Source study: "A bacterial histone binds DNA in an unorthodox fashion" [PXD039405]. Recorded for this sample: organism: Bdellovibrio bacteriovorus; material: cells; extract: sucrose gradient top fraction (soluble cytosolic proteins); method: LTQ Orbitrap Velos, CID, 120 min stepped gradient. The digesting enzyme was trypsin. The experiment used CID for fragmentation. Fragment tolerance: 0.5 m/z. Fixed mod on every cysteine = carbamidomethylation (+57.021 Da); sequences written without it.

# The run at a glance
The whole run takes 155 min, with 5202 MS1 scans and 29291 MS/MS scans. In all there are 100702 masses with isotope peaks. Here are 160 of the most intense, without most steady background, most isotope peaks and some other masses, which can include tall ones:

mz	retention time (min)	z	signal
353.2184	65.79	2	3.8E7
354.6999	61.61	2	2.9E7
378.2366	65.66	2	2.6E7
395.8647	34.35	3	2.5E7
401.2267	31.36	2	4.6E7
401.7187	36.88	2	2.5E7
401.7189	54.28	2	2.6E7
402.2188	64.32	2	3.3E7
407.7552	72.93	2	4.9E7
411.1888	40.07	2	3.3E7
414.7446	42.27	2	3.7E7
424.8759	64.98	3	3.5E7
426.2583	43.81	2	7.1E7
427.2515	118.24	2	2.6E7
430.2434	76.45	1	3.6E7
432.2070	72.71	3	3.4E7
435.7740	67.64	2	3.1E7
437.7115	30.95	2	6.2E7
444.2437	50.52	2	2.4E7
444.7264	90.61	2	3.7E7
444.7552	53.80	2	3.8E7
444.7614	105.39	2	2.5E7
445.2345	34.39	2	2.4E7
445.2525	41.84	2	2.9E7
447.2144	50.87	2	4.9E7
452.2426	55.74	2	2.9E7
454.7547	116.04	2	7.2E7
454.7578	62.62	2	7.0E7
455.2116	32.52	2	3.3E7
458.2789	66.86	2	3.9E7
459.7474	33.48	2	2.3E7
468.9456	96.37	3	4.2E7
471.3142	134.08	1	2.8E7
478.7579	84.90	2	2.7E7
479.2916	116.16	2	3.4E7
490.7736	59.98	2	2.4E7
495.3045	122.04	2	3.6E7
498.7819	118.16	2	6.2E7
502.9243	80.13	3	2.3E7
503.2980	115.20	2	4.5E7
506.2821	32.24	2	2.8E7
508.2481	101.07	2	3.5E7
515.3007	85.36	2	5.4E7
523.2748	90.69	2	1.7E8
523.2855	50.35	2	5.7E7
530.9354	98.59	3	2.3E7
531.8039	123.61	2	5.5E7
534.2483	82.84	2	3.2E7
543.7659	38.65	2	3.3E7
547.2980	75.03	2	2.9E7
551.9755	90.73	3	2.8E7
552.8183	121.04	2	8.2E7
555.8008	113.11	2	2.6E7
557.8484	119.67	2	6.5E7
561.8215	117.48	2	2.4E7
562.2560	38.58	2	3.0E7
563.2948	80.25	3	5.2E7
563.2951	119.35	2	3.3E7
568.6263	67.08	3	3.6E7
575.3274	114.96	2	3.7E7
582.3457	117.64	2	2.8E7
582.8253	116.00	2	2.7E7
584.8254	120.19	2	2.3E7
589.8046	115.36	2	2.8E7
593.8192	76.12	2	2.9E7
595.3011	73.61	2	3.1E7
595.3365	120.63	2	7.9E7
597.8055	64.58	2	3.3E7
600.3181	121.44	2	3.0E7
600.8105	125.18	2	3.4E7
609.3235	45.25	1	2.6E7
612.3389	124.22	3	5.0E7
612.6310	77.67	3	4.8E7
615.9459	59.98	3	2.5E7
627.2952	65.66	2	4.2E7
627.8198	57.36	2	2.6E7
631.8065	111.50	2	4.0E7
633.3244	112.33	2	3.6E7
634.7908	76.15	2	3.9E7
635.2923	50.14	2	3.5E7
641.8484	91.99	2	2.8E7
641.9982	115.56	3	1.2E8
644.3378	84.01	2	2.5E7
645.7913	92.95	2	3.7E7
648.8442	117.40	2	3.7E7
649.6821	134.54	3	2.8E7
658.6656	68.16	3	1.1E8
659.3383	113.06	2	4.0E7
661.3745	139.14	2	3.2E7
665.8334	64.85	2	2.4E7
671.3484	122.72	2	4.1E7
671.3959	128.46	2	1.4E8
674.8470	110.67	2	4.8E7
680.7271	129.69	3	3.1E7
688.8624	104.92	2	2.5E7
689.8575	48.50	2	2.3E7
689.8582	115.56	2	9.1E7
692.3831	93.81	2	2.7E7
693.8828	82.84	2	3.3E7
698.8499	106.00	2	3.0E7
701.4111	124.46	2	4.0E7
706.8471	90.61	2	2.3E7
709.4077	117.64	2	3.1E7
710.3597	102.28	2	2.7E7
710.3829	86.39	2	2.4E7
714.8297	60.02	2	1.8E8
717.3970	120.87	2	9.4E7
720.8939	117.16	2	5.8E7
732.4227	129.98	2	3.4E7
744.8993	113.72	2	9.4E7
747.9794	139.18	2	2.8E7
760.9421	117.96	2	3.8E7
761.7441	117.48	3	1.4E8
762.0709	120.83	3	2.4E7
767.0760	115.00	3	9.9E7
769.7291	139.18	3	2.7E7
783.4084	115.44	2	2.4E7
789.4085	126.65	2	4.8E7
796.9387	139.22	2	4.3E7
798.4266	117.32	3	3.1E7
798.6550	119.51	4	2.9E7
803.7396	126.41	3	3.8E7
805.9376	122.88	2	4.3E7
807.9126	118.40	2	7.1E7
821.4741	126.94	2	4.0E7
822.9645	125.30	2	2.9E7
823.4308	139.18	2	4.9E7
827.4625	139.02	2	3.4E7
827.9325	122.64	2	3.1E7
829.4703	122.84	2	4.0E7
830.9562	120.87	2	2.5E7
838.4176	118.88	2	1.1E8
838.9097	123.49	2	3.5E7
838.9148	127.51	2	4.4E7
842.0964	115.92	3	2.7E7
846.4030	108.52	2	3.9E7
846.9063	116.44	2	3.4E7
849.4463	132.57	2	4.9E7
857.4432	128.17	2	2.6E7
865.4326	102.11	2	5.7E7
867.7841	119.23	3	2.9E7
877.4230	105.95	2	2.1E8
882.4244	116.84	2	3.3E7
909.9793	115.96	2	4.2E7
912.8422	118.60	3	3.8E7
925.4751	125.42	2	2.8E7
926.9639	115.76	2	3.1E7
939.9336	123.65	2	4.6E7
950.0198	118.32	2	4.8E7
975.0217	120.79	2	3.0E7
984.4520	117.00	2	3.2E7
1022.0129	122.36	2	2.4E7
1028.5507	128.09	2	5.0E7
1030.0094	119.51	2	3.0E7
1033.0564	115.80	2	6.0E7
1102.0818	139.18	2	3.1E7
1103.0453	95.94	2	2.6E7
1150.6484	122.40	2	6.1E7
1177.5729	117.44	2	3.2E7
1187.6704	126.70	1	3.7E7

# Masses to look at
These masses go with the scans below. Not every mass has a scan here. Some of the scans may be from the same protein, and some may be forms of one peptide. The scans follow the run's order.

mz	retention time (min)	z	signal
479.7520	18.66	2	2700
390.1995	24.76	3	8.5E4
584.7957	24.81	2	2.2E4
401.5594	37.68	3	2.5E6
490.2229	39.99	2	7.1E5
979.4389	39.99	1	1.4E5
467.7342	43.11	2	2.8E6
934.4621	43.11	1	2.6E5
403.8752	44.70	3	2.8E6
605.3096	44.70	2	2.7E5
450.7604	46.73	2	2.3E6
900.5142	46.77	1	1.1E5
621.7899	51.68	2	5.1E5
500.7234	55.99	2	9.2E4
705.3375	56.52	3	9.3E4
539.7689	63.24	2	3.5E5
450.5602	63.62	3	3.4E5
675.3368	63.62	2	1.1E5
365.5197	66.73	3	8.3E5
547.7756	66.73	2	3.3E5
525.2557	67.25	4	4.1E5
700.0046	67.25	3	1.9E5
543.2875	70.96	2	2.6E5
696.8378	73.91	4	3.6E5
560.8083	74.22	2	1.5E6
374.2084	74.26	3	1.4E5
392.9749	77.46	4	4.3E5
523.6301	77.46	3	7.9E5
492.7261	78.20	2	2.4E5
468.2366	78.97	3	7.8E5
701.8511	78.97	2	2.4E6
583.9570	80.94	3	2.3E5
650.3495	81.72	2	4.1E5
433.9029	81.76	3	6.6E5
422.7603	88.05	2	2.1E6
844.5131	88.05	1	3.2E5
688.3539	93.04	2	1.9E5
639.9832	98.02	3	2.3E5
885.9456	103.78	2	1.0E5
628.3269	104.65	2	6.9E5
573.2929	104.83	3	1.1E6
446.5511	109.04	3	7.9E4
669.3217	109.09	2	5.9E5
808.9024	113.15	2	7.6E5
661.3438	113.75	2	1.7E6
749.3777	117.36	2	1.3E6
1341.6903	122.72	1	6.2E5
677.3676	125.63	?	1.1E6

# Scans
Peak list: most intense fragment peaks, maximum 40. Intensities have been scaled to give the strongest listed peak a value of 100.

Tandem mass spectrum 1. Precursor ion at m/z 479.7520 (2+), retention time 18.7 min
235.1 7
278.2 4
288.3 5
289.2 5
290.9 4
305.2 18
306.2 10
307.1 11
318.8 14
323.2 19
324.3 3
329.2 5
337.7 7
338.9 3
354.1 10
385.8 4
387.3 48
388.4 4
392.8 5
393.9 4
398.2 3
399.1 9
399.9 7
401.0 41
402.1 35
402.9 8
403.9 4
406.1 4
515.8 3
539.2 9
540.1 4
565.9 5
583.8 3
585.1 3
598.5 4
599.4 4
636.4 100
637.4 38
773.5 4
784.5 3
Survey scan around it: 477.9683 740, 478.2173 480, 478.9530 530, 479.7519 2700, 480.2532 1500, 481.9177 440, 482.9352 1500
Ion assignments: 636.4 is y5, 318.8 is y5++, 773.5 is y6 +H, 387.3 is y6++, 323.2 is b3 +NAH, 784.5 is b7, 305.2 is b3-H2O, 539.2 is y4 or b5-H2O, 637.4 is y5 isotope
Proposed sequence: NAHPHQVR
Certainty: 0.99
Alternatives: n/a
Protein: Glutamine--fructose-6-phosphate aminotransferase [isomerizing] (glmS, Q6MHW0)

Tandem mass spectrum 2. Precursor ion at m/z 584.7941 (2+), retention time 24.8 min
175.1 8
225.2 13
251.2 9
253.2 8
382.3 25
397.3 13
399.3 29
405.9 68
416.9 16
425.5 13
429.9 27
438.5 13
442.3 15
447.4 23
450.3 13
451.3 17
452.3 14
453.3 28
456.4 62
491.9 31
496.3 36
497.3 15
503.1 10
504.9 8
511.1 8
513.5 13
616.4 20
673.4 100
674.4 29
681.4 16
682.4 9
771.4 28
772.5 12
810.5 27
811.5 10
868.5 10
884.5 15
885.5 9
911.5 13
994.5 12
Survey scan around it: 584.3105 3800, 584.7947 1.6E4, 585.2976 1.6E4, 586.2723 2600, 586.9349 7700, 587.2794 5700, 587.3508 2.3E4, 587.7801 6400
Ion assignments: 175.1 is y1 +R, 616.4 is y5, 673.4 is y6 +G, 810.5 is y7 +H, 405.9 is y7++, 911.5 is y8 +T, 456.4 is y8++, 491.9 is y9++ +A, 496.3 is b4, 681.4 is b6 +GK, 994.5 is b9 +PSE, 497.3 is b4 isotope, 674.4 is y6 isotope, 682.4 is b6 isotope, 811.5 is y7 isotope
Proposed sequence: WATHGKPSER
Certainty: 0.99
Alternatives: n/a
Protein: Glutamine--fructose-6-phosphate aminotransferase [isomerizing] (glmS, Q6MHW0)

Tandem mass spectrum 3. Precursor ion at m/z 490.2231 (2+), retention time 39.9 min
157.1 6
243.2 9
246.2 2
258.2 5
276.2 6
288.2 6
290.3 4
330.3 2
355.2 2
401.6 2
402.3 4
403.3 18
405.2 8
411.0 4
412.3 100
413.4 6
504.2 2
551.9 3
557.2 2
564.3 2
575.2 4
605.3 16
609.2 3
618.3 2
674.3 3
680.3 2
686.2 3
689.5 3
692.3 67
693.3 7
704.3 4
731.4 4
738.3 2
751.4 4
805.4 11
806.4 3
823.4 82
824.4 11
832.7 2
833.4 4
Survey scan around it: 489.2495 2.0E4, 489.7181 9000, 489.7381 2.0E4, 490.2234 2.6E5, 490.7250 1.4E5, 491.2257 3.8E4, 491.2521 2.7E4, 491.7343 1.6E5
Ion assignments: 276.2 is y2 +EK, 405.2 is y3 +E, 605.3 is y5 +EA, 692.3 is y6 +S, 823.4 is y7 +M, 412.3 is y7++, 157.1 is b2 +GV, 288.2 is b3 +M, 504.2 is b5 +SE, 575.2 is b6 +A, 704.3 is b7 +E, 833.4 is b8 +E, 258.2 is y2-H2O, 674.3 is y6-H2O, 403.3 is y7-H2O++, 557.2 is b6-H2O, 686.2 is b7-H2O, 805.4 is y7-H2O or a8, 693.3 is y6 isotope, 824.4 is y7 isotope
Proposed sequence: GVMSEAEEK
Certainty: 0.99
Alternatives: n/a
Protein: Glutamine--fructose-6-phosphate aminotransferase [isomerizing] (glmS, Q6MHW0)

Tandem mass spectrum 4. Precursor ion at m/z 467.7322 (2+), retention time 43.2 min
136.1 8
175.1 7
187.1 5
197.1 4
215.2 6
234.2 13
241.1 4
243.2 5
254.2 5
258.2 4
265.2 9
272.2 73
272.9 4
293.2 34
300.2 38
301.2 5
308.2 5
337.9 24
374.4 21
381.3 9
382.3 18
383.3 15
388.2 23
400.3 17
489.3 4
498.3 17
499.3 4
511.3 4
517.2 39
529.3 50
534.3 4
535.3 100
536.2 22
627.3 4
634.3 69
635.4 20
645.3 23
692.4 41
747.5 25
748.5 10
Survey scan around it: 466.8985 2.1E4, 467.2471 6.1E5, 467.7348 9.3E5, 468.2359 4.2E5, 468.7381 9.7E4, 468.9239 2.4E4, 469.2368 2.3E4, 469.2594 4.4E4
Ion assignments: 175.1 is y1 +R, 272.2 is y2 +P, 400.3 is y3 +Q, 529.3 is y4 +E, 265.2 is y4++, 692.4 is y5 +Y, 243.2 is b2 +EI, 535.3 is b4 +YE, 254.2 is y2-H2O, 382.3 is y3-H2O, 511.3 is y4-H2O, 337.9 is y5-H2O++, 388.2 is b3-H2O, 645.3 is b5-H2O, 215.2 is a2, 136.1 is imm(Y), 536.2 is b4 isotope
Proposed sequence: EIYEQPR
Certainty: 0.90
Alternatives: n/a
Protein: Glutamine--fructose-6-phosphate aminotransferase [isomerizing] (glmS, Q6MHW0)

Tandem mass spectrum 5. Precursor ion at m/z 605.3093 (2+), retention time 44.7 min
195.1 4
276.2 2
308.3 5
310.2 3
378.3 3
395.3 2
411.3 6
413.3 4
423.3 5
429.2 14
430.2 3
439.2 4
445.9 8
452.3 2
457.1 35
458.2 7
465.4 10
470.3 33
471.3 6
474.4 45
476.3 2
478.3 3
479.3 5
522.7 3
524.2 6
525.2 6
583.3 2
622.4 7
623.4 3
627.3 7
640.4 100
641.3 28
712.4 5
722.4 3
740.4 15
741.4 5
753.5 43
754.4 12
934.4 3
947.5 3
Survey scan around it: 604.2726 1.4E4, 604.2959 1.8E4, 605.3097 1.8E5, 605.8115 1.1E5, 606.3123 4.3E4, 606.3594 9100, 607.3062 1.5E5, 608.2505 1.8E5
Ion assignments: 276.2 is y2 +TR, 413.3 is y3 +H, 470.3 is y4 +G, 583.3 is y5 +I, 640.4 is y6 +G, 753.5 is y7 +I, 445.9 is y8++ +H, 947.5 is y9 +G, 474.4 is y9++, 457.1 is b4, 627.3 is b6 +IG, 740.4 is b7 +I, 934.4 is b9 +GH, 395.3 is y3-H2O, 452.3 is y4-H2O, 622.4 is y6-H2O, 465.4 is y9-H2O++, 439.2 is b4-H2O, 722.4 is b7-H2O, 429.2 is a4, 712.4 is a7, 458.2 is b4 isotope, 471.3 is y4 isotope, 641.3 is y6 isotope, 741.4 is b7 isotope, 754.4 is y7 isotope
Proposed sequence: FDGHIGIGHTR
Certainty: 0.99
Alternatives: n/a
Protein: Glutamine--fructose-6-phosphate aminotransferase [isomerizing] (glmS, Q6MHW0)

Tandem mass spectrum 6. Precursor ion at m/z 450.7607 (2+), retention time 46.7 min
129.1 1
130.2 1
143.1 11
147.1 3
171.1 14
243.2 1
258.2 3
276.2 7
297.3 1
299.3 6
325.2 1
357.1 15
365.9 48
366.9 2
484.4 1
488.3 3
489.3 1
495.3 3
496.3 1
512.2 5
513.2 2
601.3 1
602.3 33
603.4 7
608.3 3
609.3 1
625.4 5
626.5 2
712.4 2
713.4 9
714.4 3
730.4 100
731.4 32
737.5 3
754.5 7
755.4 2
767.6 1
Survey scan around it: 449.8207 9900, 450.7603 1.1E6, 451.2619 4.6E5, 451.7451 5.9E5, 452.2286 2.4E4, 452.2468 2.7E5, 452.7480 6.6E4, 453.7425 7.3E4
Ion assignments: 147.1 is y1 +K, 276.2 is y2 +E, 488.3 is y4 +VL, 602.3 is y5 +N, 730.4 is y6 +Q, 365.9 is y6++, 171.1 is b2 +AV, 299.3 is b3 +Q, 512.2 is b5 +NV, 625.4 is b6 +L, 754.5 is b7 +E, 258.2 is y2-H2O, 713.4 is y6-NH3, 495.3 is b5-NH3, 608.3 is b6-NH3, 737.5 is b7-NH3, 143.1 is a2, 357.1 is y6-H2O++ or y6-NH3++, 489.3 is y4 isotope, 496.3 is b5-NH3 isotope, 513.2 is b5 isotope, 603.4 is y5 isotope, 609.3 is b6-NH3 isotope, 626.5 is b6 isotope, 714.4 is y6-NH3 isotope, 731.4 is y6 isotope, 755.4 is b7 isotope
Proposed sequence: AVQNVLEK
Certainty: 0.99
Alternatives: n/a
Protein: Glutamine--fructose-6-phosphate aminotransferase [isomerizing] (glmS, Q6MHW0)

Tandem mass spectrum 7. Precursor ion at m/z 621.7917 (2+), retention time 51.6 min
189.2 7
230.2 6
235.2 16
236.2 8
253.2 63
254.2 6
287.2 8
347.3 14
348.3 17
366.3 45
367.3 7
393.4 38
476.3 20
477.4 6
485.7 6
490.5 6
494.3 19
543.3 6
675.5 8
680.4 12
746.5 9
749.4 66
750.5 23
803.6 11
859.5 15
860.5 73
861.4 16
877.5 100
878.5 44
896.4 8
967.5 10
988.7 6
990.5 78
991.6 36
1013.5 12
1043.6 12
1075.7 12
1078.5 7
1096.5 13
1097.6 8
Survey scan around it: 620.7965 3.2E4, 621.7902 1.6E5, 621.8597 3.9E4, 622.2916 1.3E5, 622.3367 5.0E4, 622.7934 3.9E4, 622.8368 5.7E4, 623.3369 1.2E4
Ion assignments: 347.3 is y3 +AEK, 749.4 is y6 +WSE, 877.5 is y7 +Q, 990.5 is y8 +I, 253.2 is b2 +DH, 366.3 is b3 +I, 494.3 is b4 +Q, 680.4 is b5 +W, 896.4 is b7 +SE, 967.5 is b8 +A, 1096.5 is b9 +E, 859.5 is y7-H2O, 235.2 is b2-H2O, 348.3 is b3-H2O, 1078.5 is b9-H2O, 476.3 is y4 or b4-H2O, 367.3 is b3 isotope, 750.5 is y6 isotope, 878.5 is y7 isotope, 991.6 is y8 isotope, 1097.6 is b9 isotope
Proposed sequence: DHIQWSEAEK
Certainty: 0.99
Alternatives: n/a
Protein: Xaa-Pro aminopeptidase (pepP, Q6MN88)

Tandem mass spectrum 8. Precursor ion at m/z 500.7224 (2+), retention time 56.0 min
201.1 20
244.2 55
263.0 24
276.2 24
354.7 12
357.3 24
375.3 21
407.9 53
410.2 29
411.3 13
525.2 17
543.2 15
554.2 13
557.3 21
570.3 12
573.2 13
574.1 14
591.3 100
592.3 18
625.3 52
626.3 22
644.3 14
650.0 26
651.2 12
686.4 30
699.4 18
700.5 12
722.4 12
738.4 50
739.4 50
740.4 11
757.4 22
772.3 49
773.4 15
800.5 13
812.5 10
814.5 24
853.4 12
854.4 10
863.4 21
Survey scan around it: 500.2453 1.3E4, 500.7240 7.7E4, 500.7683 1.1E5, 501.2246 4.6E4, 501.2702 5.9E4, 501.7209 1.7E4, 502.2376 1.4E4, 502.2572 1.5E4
Ion assignments: 276.2 is y2 +TR, 375.3 is y3 +V, 591.3 is y5 +DT, 738.4 is y6 +F, 853.4 is y7 +D, 263.0 is b2 +M[Oxidation]D, 410.2 is b3 +F, 525.2 is b4 +D, 592.3 is y5 isotope
Proposed sequence: M[Oxidation]DFDTVTR
Certainty: 0.99
Alternatives: n/a
Protein: Scaffold protein for iron-sulfur cluster assembly (sufA, Q6MNP9)

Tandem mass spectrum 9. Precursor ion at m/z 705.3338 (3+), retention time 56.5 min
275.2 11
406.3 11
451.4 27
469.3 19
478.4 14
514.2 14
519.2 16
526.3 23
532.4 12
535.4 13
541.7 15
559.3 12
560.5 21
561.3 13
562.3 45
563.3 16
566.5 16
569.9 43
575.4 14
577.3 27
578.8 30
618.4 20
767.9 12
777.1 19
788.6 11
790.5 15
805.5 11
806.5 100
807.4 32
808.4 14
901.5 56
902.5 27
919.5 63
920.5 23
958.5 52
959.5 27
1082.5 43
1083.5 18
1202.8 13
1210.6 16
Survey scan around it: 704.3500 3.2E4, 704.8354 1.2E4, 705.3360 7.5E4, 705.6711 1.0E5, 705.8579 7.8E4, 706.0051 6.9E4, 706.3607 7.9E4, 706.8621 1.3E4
Ion assignments: 406.3 is y4, 562.3 is y6 +GV, 901.5 is y9 +PEI, 451.4 is y9++, 958.5 is y10 +G, 532.4 is b5, 478.4 is b8++ +LYM[Oxidation], 535.4 is b9++ +N, 578.8 is b10++ +S, 777.1 is b14++, 805.5 is b15++ +G, 790.5 is b7-H2O, 569.9 is b10-H2O++, 767.9 is b14-H2O++, 514.2 is b5-H2O or y11-H2O++, 563.3 is y6 isotope, 902.5 is y9 isotope, 959.5 is y10 isotope
Proposed sequence: EAHGHLYM[Oxidation]NSGPEIGVASTK
Certainty: 0.90
Alternatives: n/a
Protein: Glutamine--fructose-6-phosphate aminotransferase [isomerizing] (glmS, Q6MHW0)

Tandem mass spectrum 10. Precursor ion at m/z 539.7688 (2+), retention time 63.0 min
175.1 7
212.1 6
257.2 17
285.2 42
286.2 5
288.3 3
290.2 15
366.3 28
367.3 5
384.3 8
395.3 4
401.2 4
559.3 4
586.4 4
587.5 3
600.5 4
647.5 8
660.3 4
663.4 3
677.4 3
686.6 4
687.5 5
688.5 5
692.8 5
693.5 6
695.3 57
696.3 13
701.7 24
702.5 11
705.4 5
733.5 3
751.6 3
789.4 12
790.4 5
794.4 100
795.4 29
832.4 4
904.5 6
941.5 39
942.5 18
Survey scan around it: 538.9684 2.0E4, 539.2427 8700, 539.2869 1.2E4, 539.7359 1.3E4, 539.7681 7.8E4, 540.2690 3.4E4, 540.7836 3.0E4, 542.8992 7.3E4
Ion assignments: 175.1 is y1 +R, 290.2 is y2 +D, 695.3 is y5 +YLE, 794.4 is y6 +V, 941.5 is y7 +F, 285.2 is b2 +HF, 384.3 is b3 +V, 660.3 is b5 +YL, 789.4 is b6 +E, 904.5 is b7 +D, 401.2 is y3-H2O, 677.4 is y5-H2O, 366.3 is b3-H2O, 257.2 is a2, 367.3 is b3-H2O isotope, 696.3 is y5 isotope, 790.4 is b6 isotope, 795.4 is y6 isotope, 942.5 is y7 isotope
Proposed sequence: HFVYLEDR
Certainty: 0.99
Alternatives: n/a
Protein: Glutamine--fructose-6-phosphate aminotransferase [isomerizing] (glmS, Q6MHW0)

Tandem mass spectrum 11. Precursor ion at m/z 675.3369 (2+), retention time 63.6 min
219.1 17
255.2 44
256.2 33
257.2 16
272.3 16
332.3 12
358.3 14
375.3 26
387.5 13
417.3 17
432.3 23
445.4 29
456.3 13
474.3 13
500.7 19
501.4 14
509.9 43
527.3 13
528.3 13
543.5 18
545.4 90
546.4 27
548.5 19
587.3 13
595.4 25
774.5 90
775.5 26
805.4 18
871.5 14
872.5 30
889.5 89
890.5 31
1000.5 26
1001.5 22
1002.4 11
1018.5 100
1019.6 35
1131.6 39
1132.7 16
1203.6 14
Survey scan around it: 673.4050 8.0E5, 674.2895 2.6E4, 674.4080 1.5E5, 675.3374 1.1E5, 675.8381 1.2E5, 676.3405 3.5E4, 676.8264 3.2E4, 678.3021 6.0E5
Ion assignments: 432.3 is y3 +REK, 545.4 is y4 +L, 774.5 is y6 +ND, 889.5 is y7 +D, 445.4 is y7++, 1018.5 is y8 +E, 509.9 is y8++, 1131.6 is y9 +I, 219.1 is b2 +AF, 332.3 is b3 +I, 805.4 is b7, 1203.6 is b10 +LRE, 527.3 is y4-H2O, 528.3 is y4-NH3, 871.5 is y7-H2O, 1000.5 is y8-H2O, 546.4 is y4 isotope, 775.5 is y6 isotope, 890.5 is y7 isotope, 1019.6 is y8 isotope, 1132.7 is y9 isotope
Proposed sequence: AFIEDNDLREK
Certainty: 0.99
Alternatives: n/a
Protein: Xaa-Pro aminopeptidase (pepP, Q6MN88)

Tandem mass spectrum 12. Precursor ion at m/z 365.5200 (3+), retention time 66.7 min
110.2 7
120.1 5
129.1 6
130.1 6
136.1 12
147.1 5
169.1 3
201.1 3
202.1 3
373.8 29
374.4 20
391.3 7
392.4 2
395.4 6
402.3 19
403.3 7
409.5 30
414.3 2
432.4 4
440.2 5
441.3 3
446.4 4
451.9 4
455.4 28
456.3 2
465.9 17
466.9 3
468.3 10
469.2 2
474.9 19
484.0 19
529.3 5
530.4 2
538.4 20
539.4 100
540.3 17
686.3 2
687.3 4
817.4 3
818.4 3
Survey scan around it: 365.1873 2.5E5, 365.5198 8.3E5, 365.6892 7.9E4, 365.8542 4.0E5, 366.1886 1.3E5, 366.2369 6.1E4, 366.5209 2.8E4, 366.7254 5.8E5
Ion assignments: 147.1 is y1 +K, 391.3 is y3 +ML, 538.4 is y4 +F, 373.8 is y6++ +AH, 455.4 is y7++ +Y, 484.0 is y8++ +G, 474.9 is b8++, 129.1 is y1-H2O, 130.1 is y1-NH3, 169.1 is b2-NH3, 402.3 is b4-H2O, 539.4 is b5-H2O, 686.3 is b6-H2O, 817.4 is b7-H2O, 818.4 is b7-NH3, 409.5 is b7-H2O++, 465.9 is b8-H2O++, 110.2 is imm(H), 120.1 is imm(F), 136.1 is imm(Y), 392.4 is y3 isotope, 403.3 is b4-H2O isotope, 540.3 is b5-H2O isotope
Proposed sequence: QGYAHFMLK
Certainty: 0.99
Alternatives: n/a
Protein: Glutamine--fructose-6-phosphate aminotransferase [isomerizing] (glmS, Q6MHW0)

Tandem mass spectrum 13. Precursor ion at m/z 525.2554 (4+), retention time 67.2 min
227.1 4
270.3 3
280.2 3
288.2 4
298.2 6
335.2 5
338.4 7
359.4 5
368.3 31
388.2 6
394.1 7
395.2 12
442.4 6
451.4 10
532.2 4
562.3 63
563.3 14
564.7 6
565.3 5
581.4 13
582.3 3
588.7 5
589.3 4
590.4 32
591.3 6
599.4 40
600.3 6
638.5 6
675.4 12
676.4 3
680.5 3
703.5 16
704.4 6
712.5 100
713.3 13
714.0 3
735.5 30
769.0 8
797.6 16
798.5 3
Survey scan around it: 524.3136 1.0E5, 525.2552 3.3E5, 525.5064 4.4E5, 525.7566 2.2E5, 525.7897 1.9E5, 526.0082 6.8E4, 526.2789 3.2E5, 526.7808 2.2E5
Against scan 9, this peptide measures about 15.99 Da lighter. Shared peaks include that scan's b5, y6 and y9++. Shifted by that mass, divided by the ion's charge: that scan's b14++ to 769.0, b15++ to 797.6.
Ion assignments: 335.2 is y3 +STK, 562.3 is y6 +GVA, 675.4 is y7 +I, 451.4 is y9++ +PE, 395.2 is b4, 532.2 is b5 +H, 599.4 is b11++, 712.5 is b13++ +PE, 769.0 is b14++ +I, 797.6 is b15++ +G, 388.2 is y4-H2O, 590.4 is b11-H2O++, 703.5 is b13-H2O++, 563.3 is y6 isotope, 676.4 is y7 isotope
Proposed sequence: EAHGHLYMNSGPEIGVASTK
Certainty: 0.99
Alternatives: n/a
Protein: Glutamine--fructose-6-phosphate aminotransferase [isomerizing] (glmS, Q6MHW0)

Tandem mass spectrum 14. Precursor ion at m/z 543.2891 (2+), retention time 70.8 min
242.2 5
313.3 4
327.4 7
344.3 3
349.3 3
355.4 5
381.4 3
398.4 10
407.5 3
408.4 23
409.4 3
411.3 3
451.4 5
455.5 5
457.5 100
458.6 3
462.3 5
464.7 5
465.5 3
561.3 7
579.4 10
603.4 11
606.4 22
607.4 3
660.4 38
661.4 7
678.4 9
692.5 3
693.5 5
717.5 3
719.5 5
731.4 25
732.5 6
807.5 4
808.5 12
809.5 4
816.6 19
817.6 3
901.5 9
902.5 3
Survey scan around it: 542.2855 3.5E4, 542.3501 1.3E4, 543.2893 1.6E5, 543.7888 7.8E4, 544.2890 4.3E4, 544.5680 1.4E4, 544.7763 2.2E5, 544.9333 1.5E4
Ion assignments: 408.4 is y4, 606.4 is y6 +VV, 719.5 is y7 +L, 816.6 is y8 +P, 457.5 is y9++ +P, 579.4 is b6, 678.4 is b7 +V, 349.3 is b4-H2O, 462.3 is b5-H2O, 561.3 is b6-H2O, 660.4 is b7-H2O, 717.5 is b8-H2O, 242.2 is a3, 409.4 is y4 isotope, 607.4 is y6 isotope, 661.4 is b7-H2O isotope, 817.6 is y8 isotope
Proposed sequence: DGPPLVVGM[Oxidation]GK
Certainty: 0.90
Alternatives: n/a
Protein: Glutamine--fructose-6-phosphate aminotransferase [isomerizing] (glmS, Q6MHW0)

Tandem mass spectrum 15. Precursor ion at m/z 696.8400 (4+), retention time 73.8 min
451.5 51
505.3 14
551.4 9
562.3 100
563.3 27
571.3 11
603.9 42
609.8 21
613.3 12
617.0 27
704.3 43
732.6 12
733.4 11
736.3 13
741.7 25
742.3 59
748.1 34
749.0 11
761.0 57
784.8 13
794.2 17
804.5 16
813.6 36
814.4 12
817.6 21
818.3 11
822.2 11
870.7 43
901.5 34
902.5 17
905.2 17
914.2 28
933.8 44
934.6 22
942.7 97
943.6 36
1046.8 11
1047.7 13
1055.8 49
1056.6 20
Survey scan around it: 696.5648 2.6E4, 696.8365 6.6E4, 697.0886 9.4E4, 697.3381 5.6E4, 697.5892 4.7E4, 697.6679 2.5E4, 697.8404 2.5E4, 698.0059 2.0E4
Compared with scan 13, the neutral mass is about 686.34 Da heavier. Shared peaks include scan 13's y6 and y9++. Shifted by that mass, divided by the ion's charge: that scan's b11++ to 942.7 (b17++ here), b13++ to 1055.8 (b19++ here).
Ion assignments: 505.3 is y5, 562.3 is y6 +G, 804.5 is y8 +EI, 901.5 is y9 +P, 451.5 is y9++, 748.1 is b13++, 813.6 is b14++ +M, 870.7 is b15++ +N, 914.2 is b16++ +S, 942.7 is b17++ +G, 1055.8 is b19++ +PE, 704.3 is b19+++, 761.0 is b21+++ +IG, 817.6 is b23+++ +VA, 609.8 is b11++ or b16+++, 563.3 is y6 isotope, 902.5 is y9 isotope
Proposed sequence: NSTIDREAHGHLYMNSGPEIGVASTK
Certainty: 0.90
Alternatives: n/a
Protein: Glutamine--fructose-6-phosphate aminotransferase [isomerizing] (glmS, Q6MHW0)

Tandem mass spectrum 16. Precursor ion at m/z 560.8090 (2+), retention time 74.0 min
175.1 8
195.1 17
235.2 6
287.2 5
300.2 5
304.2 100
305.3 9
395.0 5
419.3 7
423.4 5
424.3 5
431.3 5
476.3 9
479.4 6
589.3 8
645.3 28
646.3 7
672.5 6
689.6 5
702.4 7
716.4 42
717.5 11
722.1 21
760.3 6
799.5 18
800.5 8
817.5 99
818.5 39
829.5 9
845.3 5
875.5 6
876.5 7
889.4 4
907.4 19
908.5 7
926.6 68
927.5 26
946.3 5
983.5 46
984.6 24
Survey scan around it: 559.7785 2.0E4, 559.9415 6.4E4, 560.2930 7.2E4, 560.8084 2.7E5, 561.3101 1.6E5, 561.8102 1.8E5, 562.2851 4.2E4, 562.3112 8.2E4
Ion assignments: 175.1 is y1 +R, 304.2 is y2 +E, 419.3 is y3 +D, 645.3 is y5 +LI, 716.4 is y6 +A, 829.5 is y7 +L, 926.6 is y8 +P, 983.5 is y9 +G, 195.1 is b2 +HG, 476.3 is b5 +PLA, 589.3 is b6 +L, 702.4 is b7 +I, 817.5 is b8 +D, 287.2 is y2-NH3, 799.5 is b8-H2O, 646.3 is y5 isotope, 717.5 is y6 isotope, 800.5 is b8-H2O isotope, 818.5 is b8 isotope, 927.5 is y8 isotope, 984.6 is y9 isotope
Proposed sequence: HGPLALIDER
Certainty: 0.99
Alternatives: n/a
Protein: Glutamine--fructose-6-phosphate aminotransferase [isomerizing] (glmS, Q6MHW0)

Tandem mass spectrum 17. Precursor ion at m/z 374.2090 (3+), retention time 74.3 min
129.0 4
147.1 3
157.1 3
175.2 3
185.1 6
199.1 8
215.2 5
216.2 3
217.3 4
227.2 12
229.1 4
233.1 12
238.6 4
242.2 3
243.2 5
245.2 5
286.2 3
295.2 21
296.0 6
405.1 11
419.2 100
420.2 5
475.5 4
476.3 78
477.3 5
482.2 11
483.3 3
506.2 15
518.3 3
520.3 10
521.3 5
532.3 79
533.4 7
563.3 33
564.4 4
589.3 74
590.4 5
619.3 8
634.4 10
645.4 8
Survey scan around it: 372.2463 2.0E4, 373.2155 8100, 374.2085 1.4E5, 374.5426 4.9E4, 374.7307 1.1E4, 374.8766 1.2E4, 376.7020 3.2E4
The same neutral mass as scan 16, in a different charge state and at about the same time. Shared peaks include scan 16's b5, b6, y1, y3 and y5.
Ion assignments: 175.2 is y1 +R, 419.2 is y3 +DE, 532.3 is y4 +I, 645.4 is y5 +L, 476.3 is b5, 589.3 is b6 +L, 295.2 is b6++, 157.1 is y1-H2O, 420.2 is y3 isotope, 477.3 is b5 isotope, 533.4 is y4 isotope, 590.4 is b6 isotope
Proposed sequence: HGPLALIDER
Certainty: 0.99
Alternatives: n/a
Protein: Glutamine--fructose-6-phosphate aminotransferase [isomerizing] (glmS, Q6MHW0)

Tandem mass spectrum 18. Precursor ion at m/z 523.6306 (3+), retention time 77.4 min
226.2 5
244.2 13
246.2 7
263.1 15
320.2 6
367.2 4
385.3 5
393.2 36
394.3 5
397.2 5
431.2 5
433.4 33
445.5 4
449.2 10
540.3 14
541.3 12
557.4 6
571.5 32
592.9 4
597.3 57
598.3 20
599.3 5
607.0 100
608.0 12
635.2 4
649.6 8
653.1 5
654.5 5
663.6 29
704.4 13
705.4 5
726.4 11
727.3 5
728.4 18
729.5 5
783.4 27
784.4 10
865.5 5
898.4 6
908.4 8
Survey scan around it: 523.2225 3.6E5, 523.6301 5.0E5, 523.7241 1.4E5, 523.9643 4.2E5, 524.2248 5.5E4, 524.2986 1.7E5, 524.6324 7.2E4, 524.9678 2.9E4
Ion assignments: 244.2 is y2 +PK, 704.4 is y6, 865.5 is b7, 433.4 is b7++, 571.5 is b9++ +YL, 607.0 is b10++ +A, 663.6 is b11++ +I, 226.2 is y2-H2O, 654.5 is b11-H2O++, 728.4 is b6 or y12++, 705.4 is y6 isotope
Proposed sequence: LREISEHYLAIPK
Certainty: 0.99
Alternatives: n/a
Protein: Glutamine--fructose-6-phosphate aminotransferase [isomerizing] (glmS, Q6MHW0)

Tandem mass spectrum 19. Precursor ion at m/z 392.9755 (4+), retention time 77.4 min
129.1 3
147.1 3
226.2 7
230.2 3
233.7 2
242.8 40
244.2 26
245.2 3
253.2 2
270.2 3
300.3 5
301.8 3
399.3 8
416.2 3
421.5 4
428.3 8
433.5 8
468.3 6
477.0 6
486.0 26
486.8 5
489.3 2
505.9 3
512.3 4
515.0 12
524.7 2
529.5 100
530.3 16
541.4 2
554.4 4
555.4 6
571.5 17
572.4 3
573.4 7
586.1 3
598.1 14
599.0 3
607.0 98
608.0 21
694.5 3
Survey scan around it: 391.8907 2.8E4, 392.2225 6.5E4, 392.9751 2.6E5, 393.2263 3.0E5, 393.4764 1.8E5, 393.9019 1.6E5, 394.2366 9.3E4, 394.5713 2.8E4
Same neutral mass as scan 18, at another charge and at about the same time. Shared peaks include that scan's b7++, b9++, b10++ and y2.
Ion assignments: 147.1 is y1 +K, 244.2 is y2 +P, 428.3 is y4 +AI, 541.4 is y5 +L, 529.5 is y9++, 270.2 is b2 +LR, 399.3 is b3 +E, 512.3 is b4 +I, 433.5 is b7++ +SEH, 515.0 is b8++ +Y, 571.5 is b9++ +L, 607.0 is b10++ +A, 129.1 is y1-H2O, 226.2 is y2-H2O, 253.2 is b2-NH3, 598.1 is b10-H2O++, 486.0 is y8++ or y12+++
Proposed sequence: LREISEHYLAIPK
Certainty: 0.99
Alternatives: n/a
Protein: Glutamine--fructose-6-phosphate aminotransferase [isomerizing] (glmS, Q6MHW0)

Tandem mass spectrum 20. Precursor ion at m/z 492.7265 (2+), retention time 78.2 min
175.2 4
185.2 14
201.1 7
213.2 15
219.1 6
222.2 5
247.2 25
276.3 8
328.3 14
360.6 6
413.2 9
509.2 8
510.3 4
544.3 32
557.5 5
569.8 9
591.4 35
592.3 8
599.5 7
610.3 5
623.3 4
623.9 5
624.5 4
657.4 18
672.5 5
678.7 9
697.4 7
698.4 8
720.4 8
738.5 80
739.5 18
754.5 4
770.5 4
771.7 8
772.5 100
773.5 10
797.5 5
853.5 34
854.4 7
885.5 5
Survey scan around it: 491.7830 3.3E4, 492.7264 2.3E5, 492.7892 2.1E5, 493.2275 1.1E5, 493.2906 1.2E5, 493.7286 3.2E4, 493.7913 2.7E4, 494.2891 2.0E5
Compared with scan 8, the neutral mass is about 15.99 Da lighter. Shared peaks include scan 8's y2, y5, y6 and y7. Moved by the same mass: scan 8's b2 to 247.2, b4 to 509.2.
Ion assignments: 175.2 is y1 +R, 276.3 is y2 +T, 591.4 is y5 +DTV, 738.5 is y6 +F, 853.5 is y7 +D, 247.2 is b2 +MD, 509.2 is b4 +FD, 610.3 is b5 +T, 720.4 is y6-H2O, 219.1 is a2, 739.5 is y6 isotope, 854.4 is y7 isotope
Proposed sequence: MDFDTVTR
Certainty: 0.99
Alternatives: n/a
Protein: Scaffold protein for iron-sulfur cluster assembly (sufA, Q6MNP9)

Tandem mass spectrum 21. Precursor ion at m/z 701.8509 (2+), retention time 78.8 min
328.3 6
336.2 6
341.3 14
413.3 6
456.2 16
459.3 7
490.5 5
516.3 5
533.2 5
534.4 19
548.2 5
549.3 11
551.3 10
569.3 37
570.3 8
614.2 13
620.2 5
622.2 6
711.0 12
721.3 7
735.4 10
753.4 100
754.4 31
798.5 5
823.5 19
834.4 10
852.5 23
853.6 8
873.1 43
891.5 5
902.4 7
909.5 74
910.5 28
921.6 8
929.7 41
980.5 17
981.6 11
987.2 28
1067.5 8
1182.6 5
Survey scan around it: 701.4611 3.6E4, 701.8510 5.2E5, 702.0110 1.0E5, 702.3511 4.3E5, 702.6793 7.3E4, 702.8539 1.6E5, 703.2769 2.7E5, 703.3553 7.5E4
Ion assignments: 341.3 is y3 +HGK, 456.2 is y4 +D, 569.3 is y5 +L, 753.4 is y7 +AI, 852.5 is y8 +V, 909.5 is y9 +G, 980.5 is y10 +A, 1067.5 is y11 +S, 534.4 is y11++, 336.2 is b3 +GYD, 551.3 is b6 +SAG, 721.3 is b8 +VA, 834.4 is b9 +I, 735.4 is y7-H2O, 891.5 is y9-H2O, 533.2 is b6-H2O, 622.2 is a7, 570.3 is y5 isotope, 754.4 is y7 isotope, 853.6 is y8 isotope, 910.5 is y9 isotope, 981.6 is y10 isotope
Proposed sequence: GYDSAGVAILDHGK
Certainty: 0.99
Alternatives: n/a
Protein: Glutamine--fructose-6-phosphate aminotransferase [isomerizing] (glmS, Q6MHW0)

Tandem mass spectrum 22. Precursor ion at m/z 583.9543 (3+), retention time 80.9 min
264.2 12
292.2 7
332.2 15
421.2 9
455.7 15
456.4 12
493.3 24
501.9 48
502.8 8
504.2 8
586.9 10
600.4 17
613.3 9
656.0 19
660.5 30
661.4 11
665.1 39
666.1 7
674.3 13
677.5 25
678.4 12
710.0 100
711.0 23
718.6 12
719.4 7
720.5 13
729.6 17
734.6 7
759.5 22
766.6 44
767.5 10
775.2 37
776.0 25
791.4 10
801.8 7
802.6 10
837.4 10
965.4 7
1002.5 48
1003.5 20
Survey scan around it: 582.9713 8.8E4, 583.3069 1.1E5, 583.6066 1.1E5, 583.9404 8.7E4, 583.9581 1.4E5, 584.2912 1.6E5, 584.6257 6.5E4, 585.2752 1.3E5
Ion assignments: 1002.5 is y8, 501.9 is y8++, 586.9 is y10++ +VA, 660.5 is y11++ +M[Oxidation], 710.0 is y12++ +V, 766.6 is y13++ +I, 801.8 is y14++ +A, 332.2 is b3 +M[Oxidation]AI, 677.5 is b6 +VM[Oxidation]V, 421.2 is y3-H2O, 678.4 is b6 isotope, 1003.5 is y8 isotope
Proposed sequence: M[Oxidation]AIVM[Oxidation]VAPTDHLYEK
Certainty: 0.99
Alternatives: n/a
Protein: Glutamine--fructose-6-phosphate aminotransferase [isomerizing] (glmS, Q6MHW0)

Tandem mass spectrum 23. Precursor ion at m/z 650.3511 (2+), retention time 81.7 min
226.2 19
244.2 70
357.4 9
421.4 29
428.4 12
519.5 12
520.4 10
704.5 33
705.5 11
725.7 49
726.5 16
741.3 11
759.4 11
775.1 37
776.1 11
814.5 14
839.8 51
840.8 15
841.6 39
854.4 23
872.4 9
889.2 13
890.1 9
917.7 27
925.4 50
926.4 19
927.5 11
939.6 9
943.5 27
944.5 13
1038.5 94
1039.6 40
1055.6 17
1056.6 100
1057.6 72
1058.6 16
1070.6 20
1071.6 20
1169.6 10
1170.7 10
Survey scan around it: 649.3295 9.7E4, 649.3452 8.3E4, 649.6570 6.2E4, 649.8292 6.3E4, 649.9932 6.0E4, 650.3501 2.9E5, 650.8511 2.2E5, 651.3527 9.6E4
Ion assignments: 244.2 is y2 +PK, 357.4 is y3 +I, 428.4 is y4 +A, 704.5 is y6 +YL, 841.6 is y7 +H, 421.4 is y7++, 1057.6 is y9 +SE, 1170.7 is y10 +I, 759.4 is b6, 872.4 is b7 +L, 943.5 is b8 +A, 1056.6 is b9 +I, 226.2 is y2-H2O, 741.3 is b6-H2O, 854.4 is b7-H2O, 925.4 is b8-H2O, 1038.5 is b9-H2O, 705.5 is y6 isotope, 926.4 is b8-H2O isotope, 944.5 is b8 isotope, 1039.6 is b9-H2O isotope, 1058.6 is y9 isotope
Proposed sequence: EISEHYLAIPK
Certainty: 0.99
Alternatives: n/a
Protein: Glutamine--fructose-6-phosphate aminotransferase [isomerizing] (glmS, Q6MHW0)

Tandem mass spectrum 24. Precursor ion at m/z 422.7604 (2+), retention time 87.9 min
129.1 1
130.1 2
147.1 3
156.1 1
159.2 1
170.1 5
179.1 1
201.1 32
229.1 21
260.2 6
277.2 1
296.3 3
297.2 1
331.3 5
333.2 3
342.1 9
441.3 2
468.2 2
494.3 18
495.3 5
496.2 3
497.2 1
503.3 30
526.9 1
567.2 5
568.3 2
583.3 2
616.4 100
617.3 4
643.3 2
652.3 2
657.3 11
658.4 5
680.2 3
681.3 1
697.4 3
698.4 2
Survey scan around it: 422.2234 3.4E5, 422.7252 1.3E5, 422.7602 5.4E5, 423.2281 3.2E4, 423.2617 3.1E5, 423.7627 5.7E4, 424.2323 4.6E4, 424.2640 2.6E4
Ion assignments: 147.1 is y1 +K, 260.2 is y2 +L, 503.3 is y5 +VSG, 616.4 is y6 +I, 229.1 is b2 +DI, 342.1 is b3 +I, 441.3 is b4 +V, 698.4 is b7 +SGL, 130.1 is y1-NH3, 201.1 is a2, 617.3 is y6 isotope
Proposed sequence: DIIVSGLK
Certainty: 0.95
Alternatives: n/a
Protein: Glutamine--fructose-6-phosphate aminotransferase [isomerizing] (glmS, Q6MHW0)

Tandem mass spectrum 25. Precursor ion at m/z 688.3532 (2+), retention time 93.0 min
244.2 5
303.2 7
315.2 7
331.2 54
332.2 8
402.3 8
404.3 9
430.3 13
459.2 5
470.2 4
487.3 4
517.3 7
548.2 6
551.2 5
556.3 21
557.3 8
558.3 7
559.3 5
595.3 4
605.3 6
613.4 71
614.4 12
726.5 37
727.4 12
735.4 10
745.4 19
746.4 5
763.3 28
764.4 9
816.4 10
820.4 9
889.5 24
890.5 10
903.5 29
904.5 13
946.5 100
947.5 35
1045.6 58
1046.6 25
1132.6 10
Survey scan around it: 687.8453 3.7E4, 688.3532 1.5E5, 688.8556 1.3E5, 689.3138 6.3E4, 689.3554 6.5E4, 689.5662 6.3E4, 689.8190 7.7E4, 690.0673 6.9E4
Ion assignments: 244.2 is y2 +PK, 556.3 is y5 +PQS, 613.4 is y6 +G, 726.5 is y7 +L, 889.5 is y8 +Y, 946.5 is y9 +G, 1045.6 is y10 +V, 430.3 is b4, 487.3 is b5 +G, 763.3 is b7 +YL, 820.4 is b8 +G, 1132.6 is b11 +PQS, 595.3 is y6-H2O, 470.2 is b5-NH3, 745.4 is b7-H2O, 303.2 is a3, 402.3 is a4, 735.4 is a7, 331.2 is y3 or b3, 557.3 is y5 isotope, 614.4 is y6 isotope, 727.4 is y7 isotope, 746.4 is b7-H2O isotope, 764.4 is b7 isotope, 890.5 is y8 isotope, 947.5 is y9 isotope, 1046.6 is y10 isotope
Proposed sequence: CGIVGYLGPQSPK
Certainty: 0.99
Alternatives: n/a
Protein: Glutamine--fructose-6-phosphate aminotransferase [isomerizing] (glmS, Q6MHW0)

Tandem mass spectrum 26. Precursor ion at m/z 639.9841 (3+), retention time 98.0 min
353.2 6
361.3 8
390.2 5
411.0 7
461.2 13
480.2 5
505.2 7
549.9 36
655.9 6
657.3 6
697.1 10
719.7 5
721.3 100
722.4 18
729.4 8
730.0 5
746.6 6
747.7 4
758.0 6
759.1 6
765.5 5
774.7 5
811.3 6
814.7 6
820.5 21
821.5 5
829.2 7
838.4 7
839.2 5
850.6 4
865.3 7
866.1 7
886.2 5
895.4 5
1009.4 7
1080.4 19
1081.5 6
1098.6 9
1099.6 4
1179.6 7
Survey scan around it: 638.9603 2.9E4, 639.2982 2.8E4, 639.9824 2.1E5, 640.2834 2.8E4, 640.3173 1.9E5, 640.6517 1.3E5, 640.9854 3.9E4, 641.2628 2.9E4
Ion assignments: 390.2 is y4, 461.2 is y5 +A, 721.3 is y7 +LM[Oxidation], 361.3 is y7++, 820.5 is y8 +V, 411.0 is y8++, 838.4 is y15++, 1098.6 is b9, 549.9 is b9++, 655.9 is b11++ +VL, 729.4 is b12++ +M[Oxidation], 829.2 is b15++ +AGA, 353.2 is b3-H2O, 1080.4 is b9-H2O, 1179.6 is b10-H2O, 722.4 is y7 isotope, 821.5 is y8 isotope, 1099.6 is b9 isotope
Proposed sequence: ELQLHYENAVLM[Oxidation]AGADK
Certainty: 0.99
Alternatives: n/a
Protein: Xaa-Pro aminopeptidase (pepP, Q6MN88)

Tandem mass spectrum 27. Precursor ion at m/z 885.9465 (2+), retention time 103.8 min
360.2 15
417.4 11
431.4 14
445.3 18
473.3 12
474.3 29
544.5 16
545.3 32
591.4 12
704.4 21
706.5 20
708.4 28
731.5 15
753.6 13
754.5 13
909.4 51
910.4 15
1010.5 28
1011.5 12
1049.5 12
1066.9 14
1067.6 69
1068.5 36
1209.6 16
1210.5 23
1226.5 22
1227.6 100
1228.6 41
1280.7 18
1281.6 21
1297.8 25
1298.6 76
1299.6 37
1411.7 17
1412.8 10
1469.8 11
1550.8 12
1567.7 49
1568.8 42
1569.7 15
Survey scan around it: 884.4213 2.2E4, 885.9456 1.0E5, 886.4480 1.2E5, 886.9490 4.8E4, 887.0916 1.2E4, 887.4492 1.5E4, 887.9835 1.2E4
Ion assignments: 417.4 is y4, 474.3 is y5 +G, 545.3 is y6 +A, 708.4 is y7 +Y, 909.4 is y9 +SN, 1010.5 is y10 +T, 1067.6 is y11 +G, 1227.6 is y12 +C, 1298.6 is y13 +A, 1411.7 is y14 +I, 706.5 is y14++, 360.2 is b3 +VFI, 473.3 is b4 +I, 544.5 is b5 +A, 704.4 is b6 +C, 1226.5 is b11, 1567.7 is b15, 1049.5 is y11-H2O, 1210.5 is y12-NH3, 1281.6 is y13-NH3, 1209.6 is b11-NH3, 1550.8 is b15-NH3, 445.3 is a4, 910.4 is y9 isotope, 1011.5 is y10 isotope, 1068.5 is y11 isotope, 1228.6 is y12 isotope, 1299.6 is y13 isotope, 1412.8 is y14 isotope, 1568.8 is b15 isotope
Proposed sequence: VFIIACGTSNYAGNVGK
Certainty: 0.99
Alternatives: n/a
Protein: Glutamine--fructose-6-phosphate aminotransferase [isomerizing] (glmS, Q6MHW0)

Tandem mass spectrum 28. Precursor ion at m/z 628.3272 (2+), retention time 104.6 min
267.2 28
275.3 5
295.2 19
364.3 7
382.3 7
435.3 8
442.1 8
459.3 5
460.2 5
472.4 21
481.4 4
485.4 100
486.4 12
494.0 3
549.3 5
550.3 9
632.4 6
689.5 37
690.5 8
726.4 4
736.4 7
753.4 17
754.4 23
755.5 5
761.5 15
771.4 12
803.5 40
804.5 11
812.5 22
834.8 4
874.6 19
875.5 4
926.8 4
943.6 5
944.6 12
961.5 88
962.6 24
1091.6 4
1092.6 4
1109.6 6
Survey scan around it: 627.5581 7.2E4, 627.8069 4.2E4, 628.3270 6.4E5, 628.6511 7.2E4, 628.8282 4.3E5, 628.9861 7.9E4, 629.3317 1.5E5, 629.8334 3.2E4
Ion assignments: 275.3 is y2 +QK, 485.4 is y4 +PI, 632.4 is y5 +F, 689.5 is y6 +G, 803.5 is y7 +N, 874.6 is y8 +A, 961.5 is y9 +S, 481.4 is y9++, 295.2 is b2 +FF, 382.3 is b3 +S, 771.4 is b7, 1109.6 is b10 +PIQ, 943.6 is y9-H2O, 944.6 is y9-NH3, 472.4 is y9-H2O++, 364.3 is b3-H2O, 435.3 is b4-H2O, 549.3 is b5-H2O, 550.3 is b5-NH3, 753.4 is b7-H2O, 754.4 is b7-NH3, 1092.6 is b10-NH3, 267.2 is a2, 486.4 is y4 isotope, 690.5 is y6 isotope, 755.5 is b7-NH3 isotope, 804.5 is y7 isotope, 875.5 is y8 isotope, 962.6 is y9 isotope
Proposed sequence: FFSANGFPIQK
Certainty: 0.99
Alternatives: n/a
Protein: Glutamine--fructose-6-phosphate aminotransferase [isomerizing] (glmS, Q6MHW0)

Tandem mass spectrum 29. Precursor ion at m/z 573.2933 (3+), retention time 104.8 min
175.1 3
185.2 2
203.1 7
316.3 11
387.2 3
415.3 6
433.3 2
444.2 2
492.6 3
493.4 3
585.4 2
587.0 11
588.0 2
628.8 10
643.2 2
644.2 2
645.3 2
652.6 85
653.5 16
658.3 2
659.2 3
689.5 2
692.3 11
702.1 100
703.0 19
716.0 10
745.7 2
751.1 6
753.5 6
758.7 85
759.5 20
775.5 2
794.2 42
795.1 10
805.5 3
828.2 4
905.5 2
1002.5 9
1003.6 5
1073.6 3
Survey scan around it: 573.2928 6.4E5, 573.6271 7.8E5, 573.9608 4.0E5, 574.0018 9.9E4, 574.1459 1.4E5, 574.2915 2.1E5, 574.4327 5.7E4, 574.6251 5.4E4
Ion assignments: 689.5 is y5, 905.5 is y7 +TD, 1002.5 is y8 +P, 1073.6 is y9 +A, 587.0 is y10++ +V, 652.6 is y11++ +M, 702.1 is y12++ +V, 758.7 is y13++ +I, 794.2 is y14++ +A, 203.1 is b2 +MA, 316.3 is b3 +I, 415.3 is b4 +V, 175.1 is a2, 387.2 is a4, 1003.6 is y8 isotope
Proposed sequence: MAIVMVAPTDHLYEK
Certainty: 0.99
Alternatives: n/a
Protein: Glutamine--fructose-6-phosphate aminotransferase [isomerizing] (glmS, Q6MHW0)

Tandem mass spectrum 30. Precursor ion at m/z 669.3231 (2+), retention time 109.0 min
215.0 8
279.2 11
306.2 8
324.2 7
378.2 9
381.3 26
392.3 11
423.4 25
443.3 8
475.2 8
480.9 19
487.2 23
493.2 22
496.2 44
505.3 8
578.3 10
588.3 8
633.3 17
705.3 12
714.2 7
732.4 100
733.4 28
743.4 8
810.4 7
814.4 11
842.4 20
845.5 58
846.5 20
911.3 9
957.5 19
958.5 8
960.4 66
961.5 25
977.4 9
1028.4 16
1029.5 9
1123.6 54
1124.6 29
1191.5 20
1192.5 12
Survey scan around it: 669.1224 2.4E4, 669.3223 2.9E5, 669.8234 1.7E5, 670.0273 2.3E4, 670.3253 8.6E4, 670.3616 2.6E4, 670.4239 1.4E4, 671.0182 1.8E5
Ion assignments: 381.3 is y3 +AYK, 496.2 is y4 +D, 633.3 is y5 +H, 732.4 is y6 +V, 845.5 is y7 +L, 423.4 is y7++, 960.4 is y8 +D, 480.9 is y8++, 1123.6 is y9 +Y, 215.0 is b2 +DV, 378.2 is b3 +Y, 493.2 is b4 +D, 705.3 is b6 +LV, 842.4 is b7 +H, 957.5 is b8 +D, 1028.4 is b9 +A, 1191.5 is b10 +Y, 714.2 is y6-H2O, 475.2 is b4-H2O, 588.3 is b5-H2O, 578.3 is a5, 814.4 is a7, 733.4 is y6 isotope, 846.5 is y7 isotope, 958.5 is b8 isotope, 961.5 is y8 isotope, 1029.5 is b9 isotope, 1124.6 is y9 isotope, 1192.5 is b10 isotope
Proposed sequence: DVYDLVHDAYK
Certainty: 0.99
Alternatives: n/a
Protein: Xaa-Pro aminopeptidase (pepP, Q6MN88)

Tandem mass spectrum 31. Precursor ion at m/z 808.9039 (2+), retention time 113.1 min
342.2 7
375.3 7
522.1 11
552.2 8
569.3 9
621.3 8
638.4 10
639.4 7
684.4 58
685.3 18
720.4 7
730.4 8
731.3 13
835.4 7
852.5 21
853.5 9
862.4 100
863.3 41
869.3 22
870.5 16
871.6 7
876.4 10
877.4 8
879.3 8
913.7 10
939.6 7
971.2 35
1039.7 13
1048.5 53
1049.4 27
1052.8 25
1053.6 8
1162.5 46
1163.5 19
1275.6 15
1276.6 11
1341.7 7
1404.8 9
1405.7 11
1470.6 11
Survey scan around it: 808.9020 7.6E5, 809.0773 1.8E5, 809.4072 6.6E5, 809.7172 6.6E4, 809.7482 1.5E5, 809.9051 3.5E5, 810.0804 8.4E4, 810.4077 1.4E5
Ion assignments: 375.3 is y3 +VEK, 522.1 is y4 +M[Oxidation], 862.4 is y7 +NPE, 1048.5 is y8 +W, 1162.5 is y9 +N, 1275.6 is y10 +L, 638.4 is y10++, 1404.8 is y11 +E, 342.2 is b3 +IVE, 569.3 is b5 +LN, 869.3 is b7 +WN, 1341.7 is b11, 1470.6 is b12 +E, 730.4 is y6-H2O, 731.3 is y6-NH3, 552.2 is b5-NH3, 852.5 is b7-NH3, 853.5 is b7-NH3 isotope, 863.3 is y7 isotope, 1049.4 is y8 isotope, 1163.5 is y9 isotope, 1276.6 is y10 isotope
Proposed sequence: IVELNWNPEM[Oxidation]VEK
Certainty: 0.99
Alternatives: n/a
Protein: Glutamine--fructose-6-phosphate aminotransferase [isomerizing] (glmS, Q6MHW0)

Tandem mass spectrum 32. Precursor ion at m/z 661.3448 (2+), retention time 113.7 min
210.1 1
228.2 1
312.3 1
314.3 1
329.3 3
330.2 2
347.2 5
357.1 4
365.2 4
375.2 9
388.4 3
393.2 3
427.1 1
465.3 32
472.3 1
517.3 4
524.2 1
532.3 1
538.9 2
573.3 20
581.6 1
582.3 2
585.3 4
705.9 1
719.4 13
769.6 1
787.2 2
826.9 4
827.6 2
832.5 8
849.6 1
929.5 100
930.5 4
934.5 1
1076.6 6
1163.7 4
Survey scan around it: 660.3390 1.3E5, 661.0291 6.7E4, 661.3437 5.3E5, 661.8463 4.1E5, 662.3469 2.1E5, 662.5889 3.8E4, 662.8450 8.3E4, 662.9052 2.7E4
Ion assignments: 388.4 is y4, 517.3 is y5 +E, 719.4 is y7 +AM, 832.5 is y8 +I, 929.5 is y9 +P, 465.3 is y9++, 1076.6 is y10 +F, 1163.7 is y11 +S, 582.3 is y11++, 393.2 is b4, 934.5 is b9, 573.3 is y11-H2O++, 375.2 is b4-H2O, 585.3 is b6-H2O, 365.2 is a4, 930.5 is y9 isotope
Proposed sequence: GTSFPIAMEGALK
Certainty: 0.99
Alternatives: n/a
Protein: Glutamine--fructose-6-phosphate aminotransferase [isomerizing] (glmS, Q6MHW0)

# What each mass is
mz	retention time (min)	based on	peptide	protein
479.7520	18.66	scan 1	NAHPHQVR	glmS
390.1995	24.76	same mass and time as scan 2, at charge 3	WATHGKPSER	glmS
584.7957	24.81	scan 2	WATHGKPSER	glmS
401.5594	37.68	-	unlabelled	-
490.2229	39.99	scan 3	GVMSEAEEK	glmS
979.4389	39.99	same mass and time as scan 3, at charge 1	GVMSEAEEK	glmS
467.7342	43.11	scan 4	EIYEQPR	glmS
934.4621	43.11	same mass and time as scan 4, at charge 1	EIYEQPR	glmS
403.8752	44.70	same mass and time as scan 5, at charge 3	FDGHIGIGHTR	glmS
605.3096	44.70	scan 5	FDGHIGIGHTR	glmS
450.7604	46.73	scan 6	AVQNVLEK	glmS
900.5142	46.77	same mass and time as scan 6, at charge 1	AVQNVLEK	glmS
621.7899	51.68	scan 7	DHIQWSEAEK	pepP
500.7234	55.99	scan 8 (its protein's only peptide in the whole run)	M[Oxidation]DFDTVTR	sufA (rests on one peptide)
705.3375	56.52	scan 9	EAHGHLYM[Oxidation]NSGPEIGVASTK	glmS
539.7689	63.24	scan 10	HFVYLEDR	glmS
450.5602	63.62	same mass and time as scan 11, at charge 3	AFIEDNDLREK	pepP
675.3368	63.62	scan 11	AFIEDNDLREK	pepP
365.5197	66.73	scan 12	QGYAHFMLK	glmS
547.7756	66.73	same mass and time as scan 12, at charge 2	QGYAHFMLK	glmS
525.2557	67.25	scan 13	EAHGHLYMNSGPEIGVASTK	glmS
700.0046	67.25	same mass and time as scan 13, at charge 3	EAHGHLYMNSGPEIGVASTK	glmS
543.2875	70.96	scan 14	DGPPLVVGM[Oxidation]GK	glmS
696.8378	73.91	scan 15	NSTIDREAHGHLYMNSGPEIGVASTK	glmS
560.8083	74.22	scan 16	HGPLALIDER	glmS
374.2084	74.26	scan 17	HGPLALIDER	glmS
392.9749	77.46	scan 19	LREISEHYLAIPK	glmS
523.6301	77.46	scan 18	LREISEHYLAIPK	glmS
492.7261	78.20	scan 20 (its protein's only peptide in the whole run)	MDFDTVTR	sufA (rests on one peptide)
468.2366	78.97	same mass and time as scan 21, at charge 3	GYDSAGVAILDHGK	glmS
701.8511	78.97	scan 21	GYDSAGVAILDHGK	glmS
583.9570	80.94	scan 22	M[Oxidation]AIVM[Oxidation]VAPTDHLYEK	glmS
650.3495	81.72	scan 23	EISEHYLAIPK	glmS
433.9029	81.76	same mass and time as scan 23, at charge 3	EISEHYLAIPK	glmS
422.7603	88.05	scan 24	DIIVSGLK	glmS
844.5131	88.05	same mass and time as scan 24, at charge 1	DIIVSGLK	glmS
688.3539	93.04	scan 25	CGIVGYLGPQSPK	glmS
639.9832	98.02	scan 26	ELQLHYENAVLM[Oxidation]AGADK	pepP
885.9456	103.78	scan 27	VFIIACGTSNYAGNVGK	glmS
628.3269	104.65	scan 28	FFSANGFPIQK	glmS
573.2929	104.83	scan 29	MAIVMVAPTDHLYEK	glmS
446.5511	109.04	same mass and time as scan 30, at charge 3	DVYDLVHDAYK	pepP
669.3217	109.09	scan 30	DVYDLVHDAYK	pepP
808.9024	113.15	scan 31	IVELNWNPEM[Oxidation]VEK	glmS
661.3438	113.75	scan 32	GTSFPIAMEGALK	glmS
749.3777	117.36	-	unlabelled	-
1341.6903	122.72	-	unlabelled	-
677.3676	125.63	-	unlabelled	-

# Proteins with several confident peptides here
- Scans 1, 2, 3, 4, 5, 6, 9, 10, 12, 13, 14, 15, 16, 17, 18, 19, 21, 22, 23, 24, 25, 27, 28, 29, 31 and 32: 22 peptides of Glutamine--fructose-6-phosphate aminotransferase [isomerizing] (glmS, Q6MHW0). These scans cover residues 2-22, 28-41, 63-91, 144-151, 174-184, 202-209, 221-231, 233-261, 315-331, 397-422, 443-451, 493-505, 524-548 and 574-586 of its 628 residues.
- Scans 7, 11, 26 and 30: 4 peptides of Xaa-Pro aminopeptidase (pepP, Q6MN88). These scans cover residues 181-197, 259-269, 373-383 and 386-395 of its 424 residues.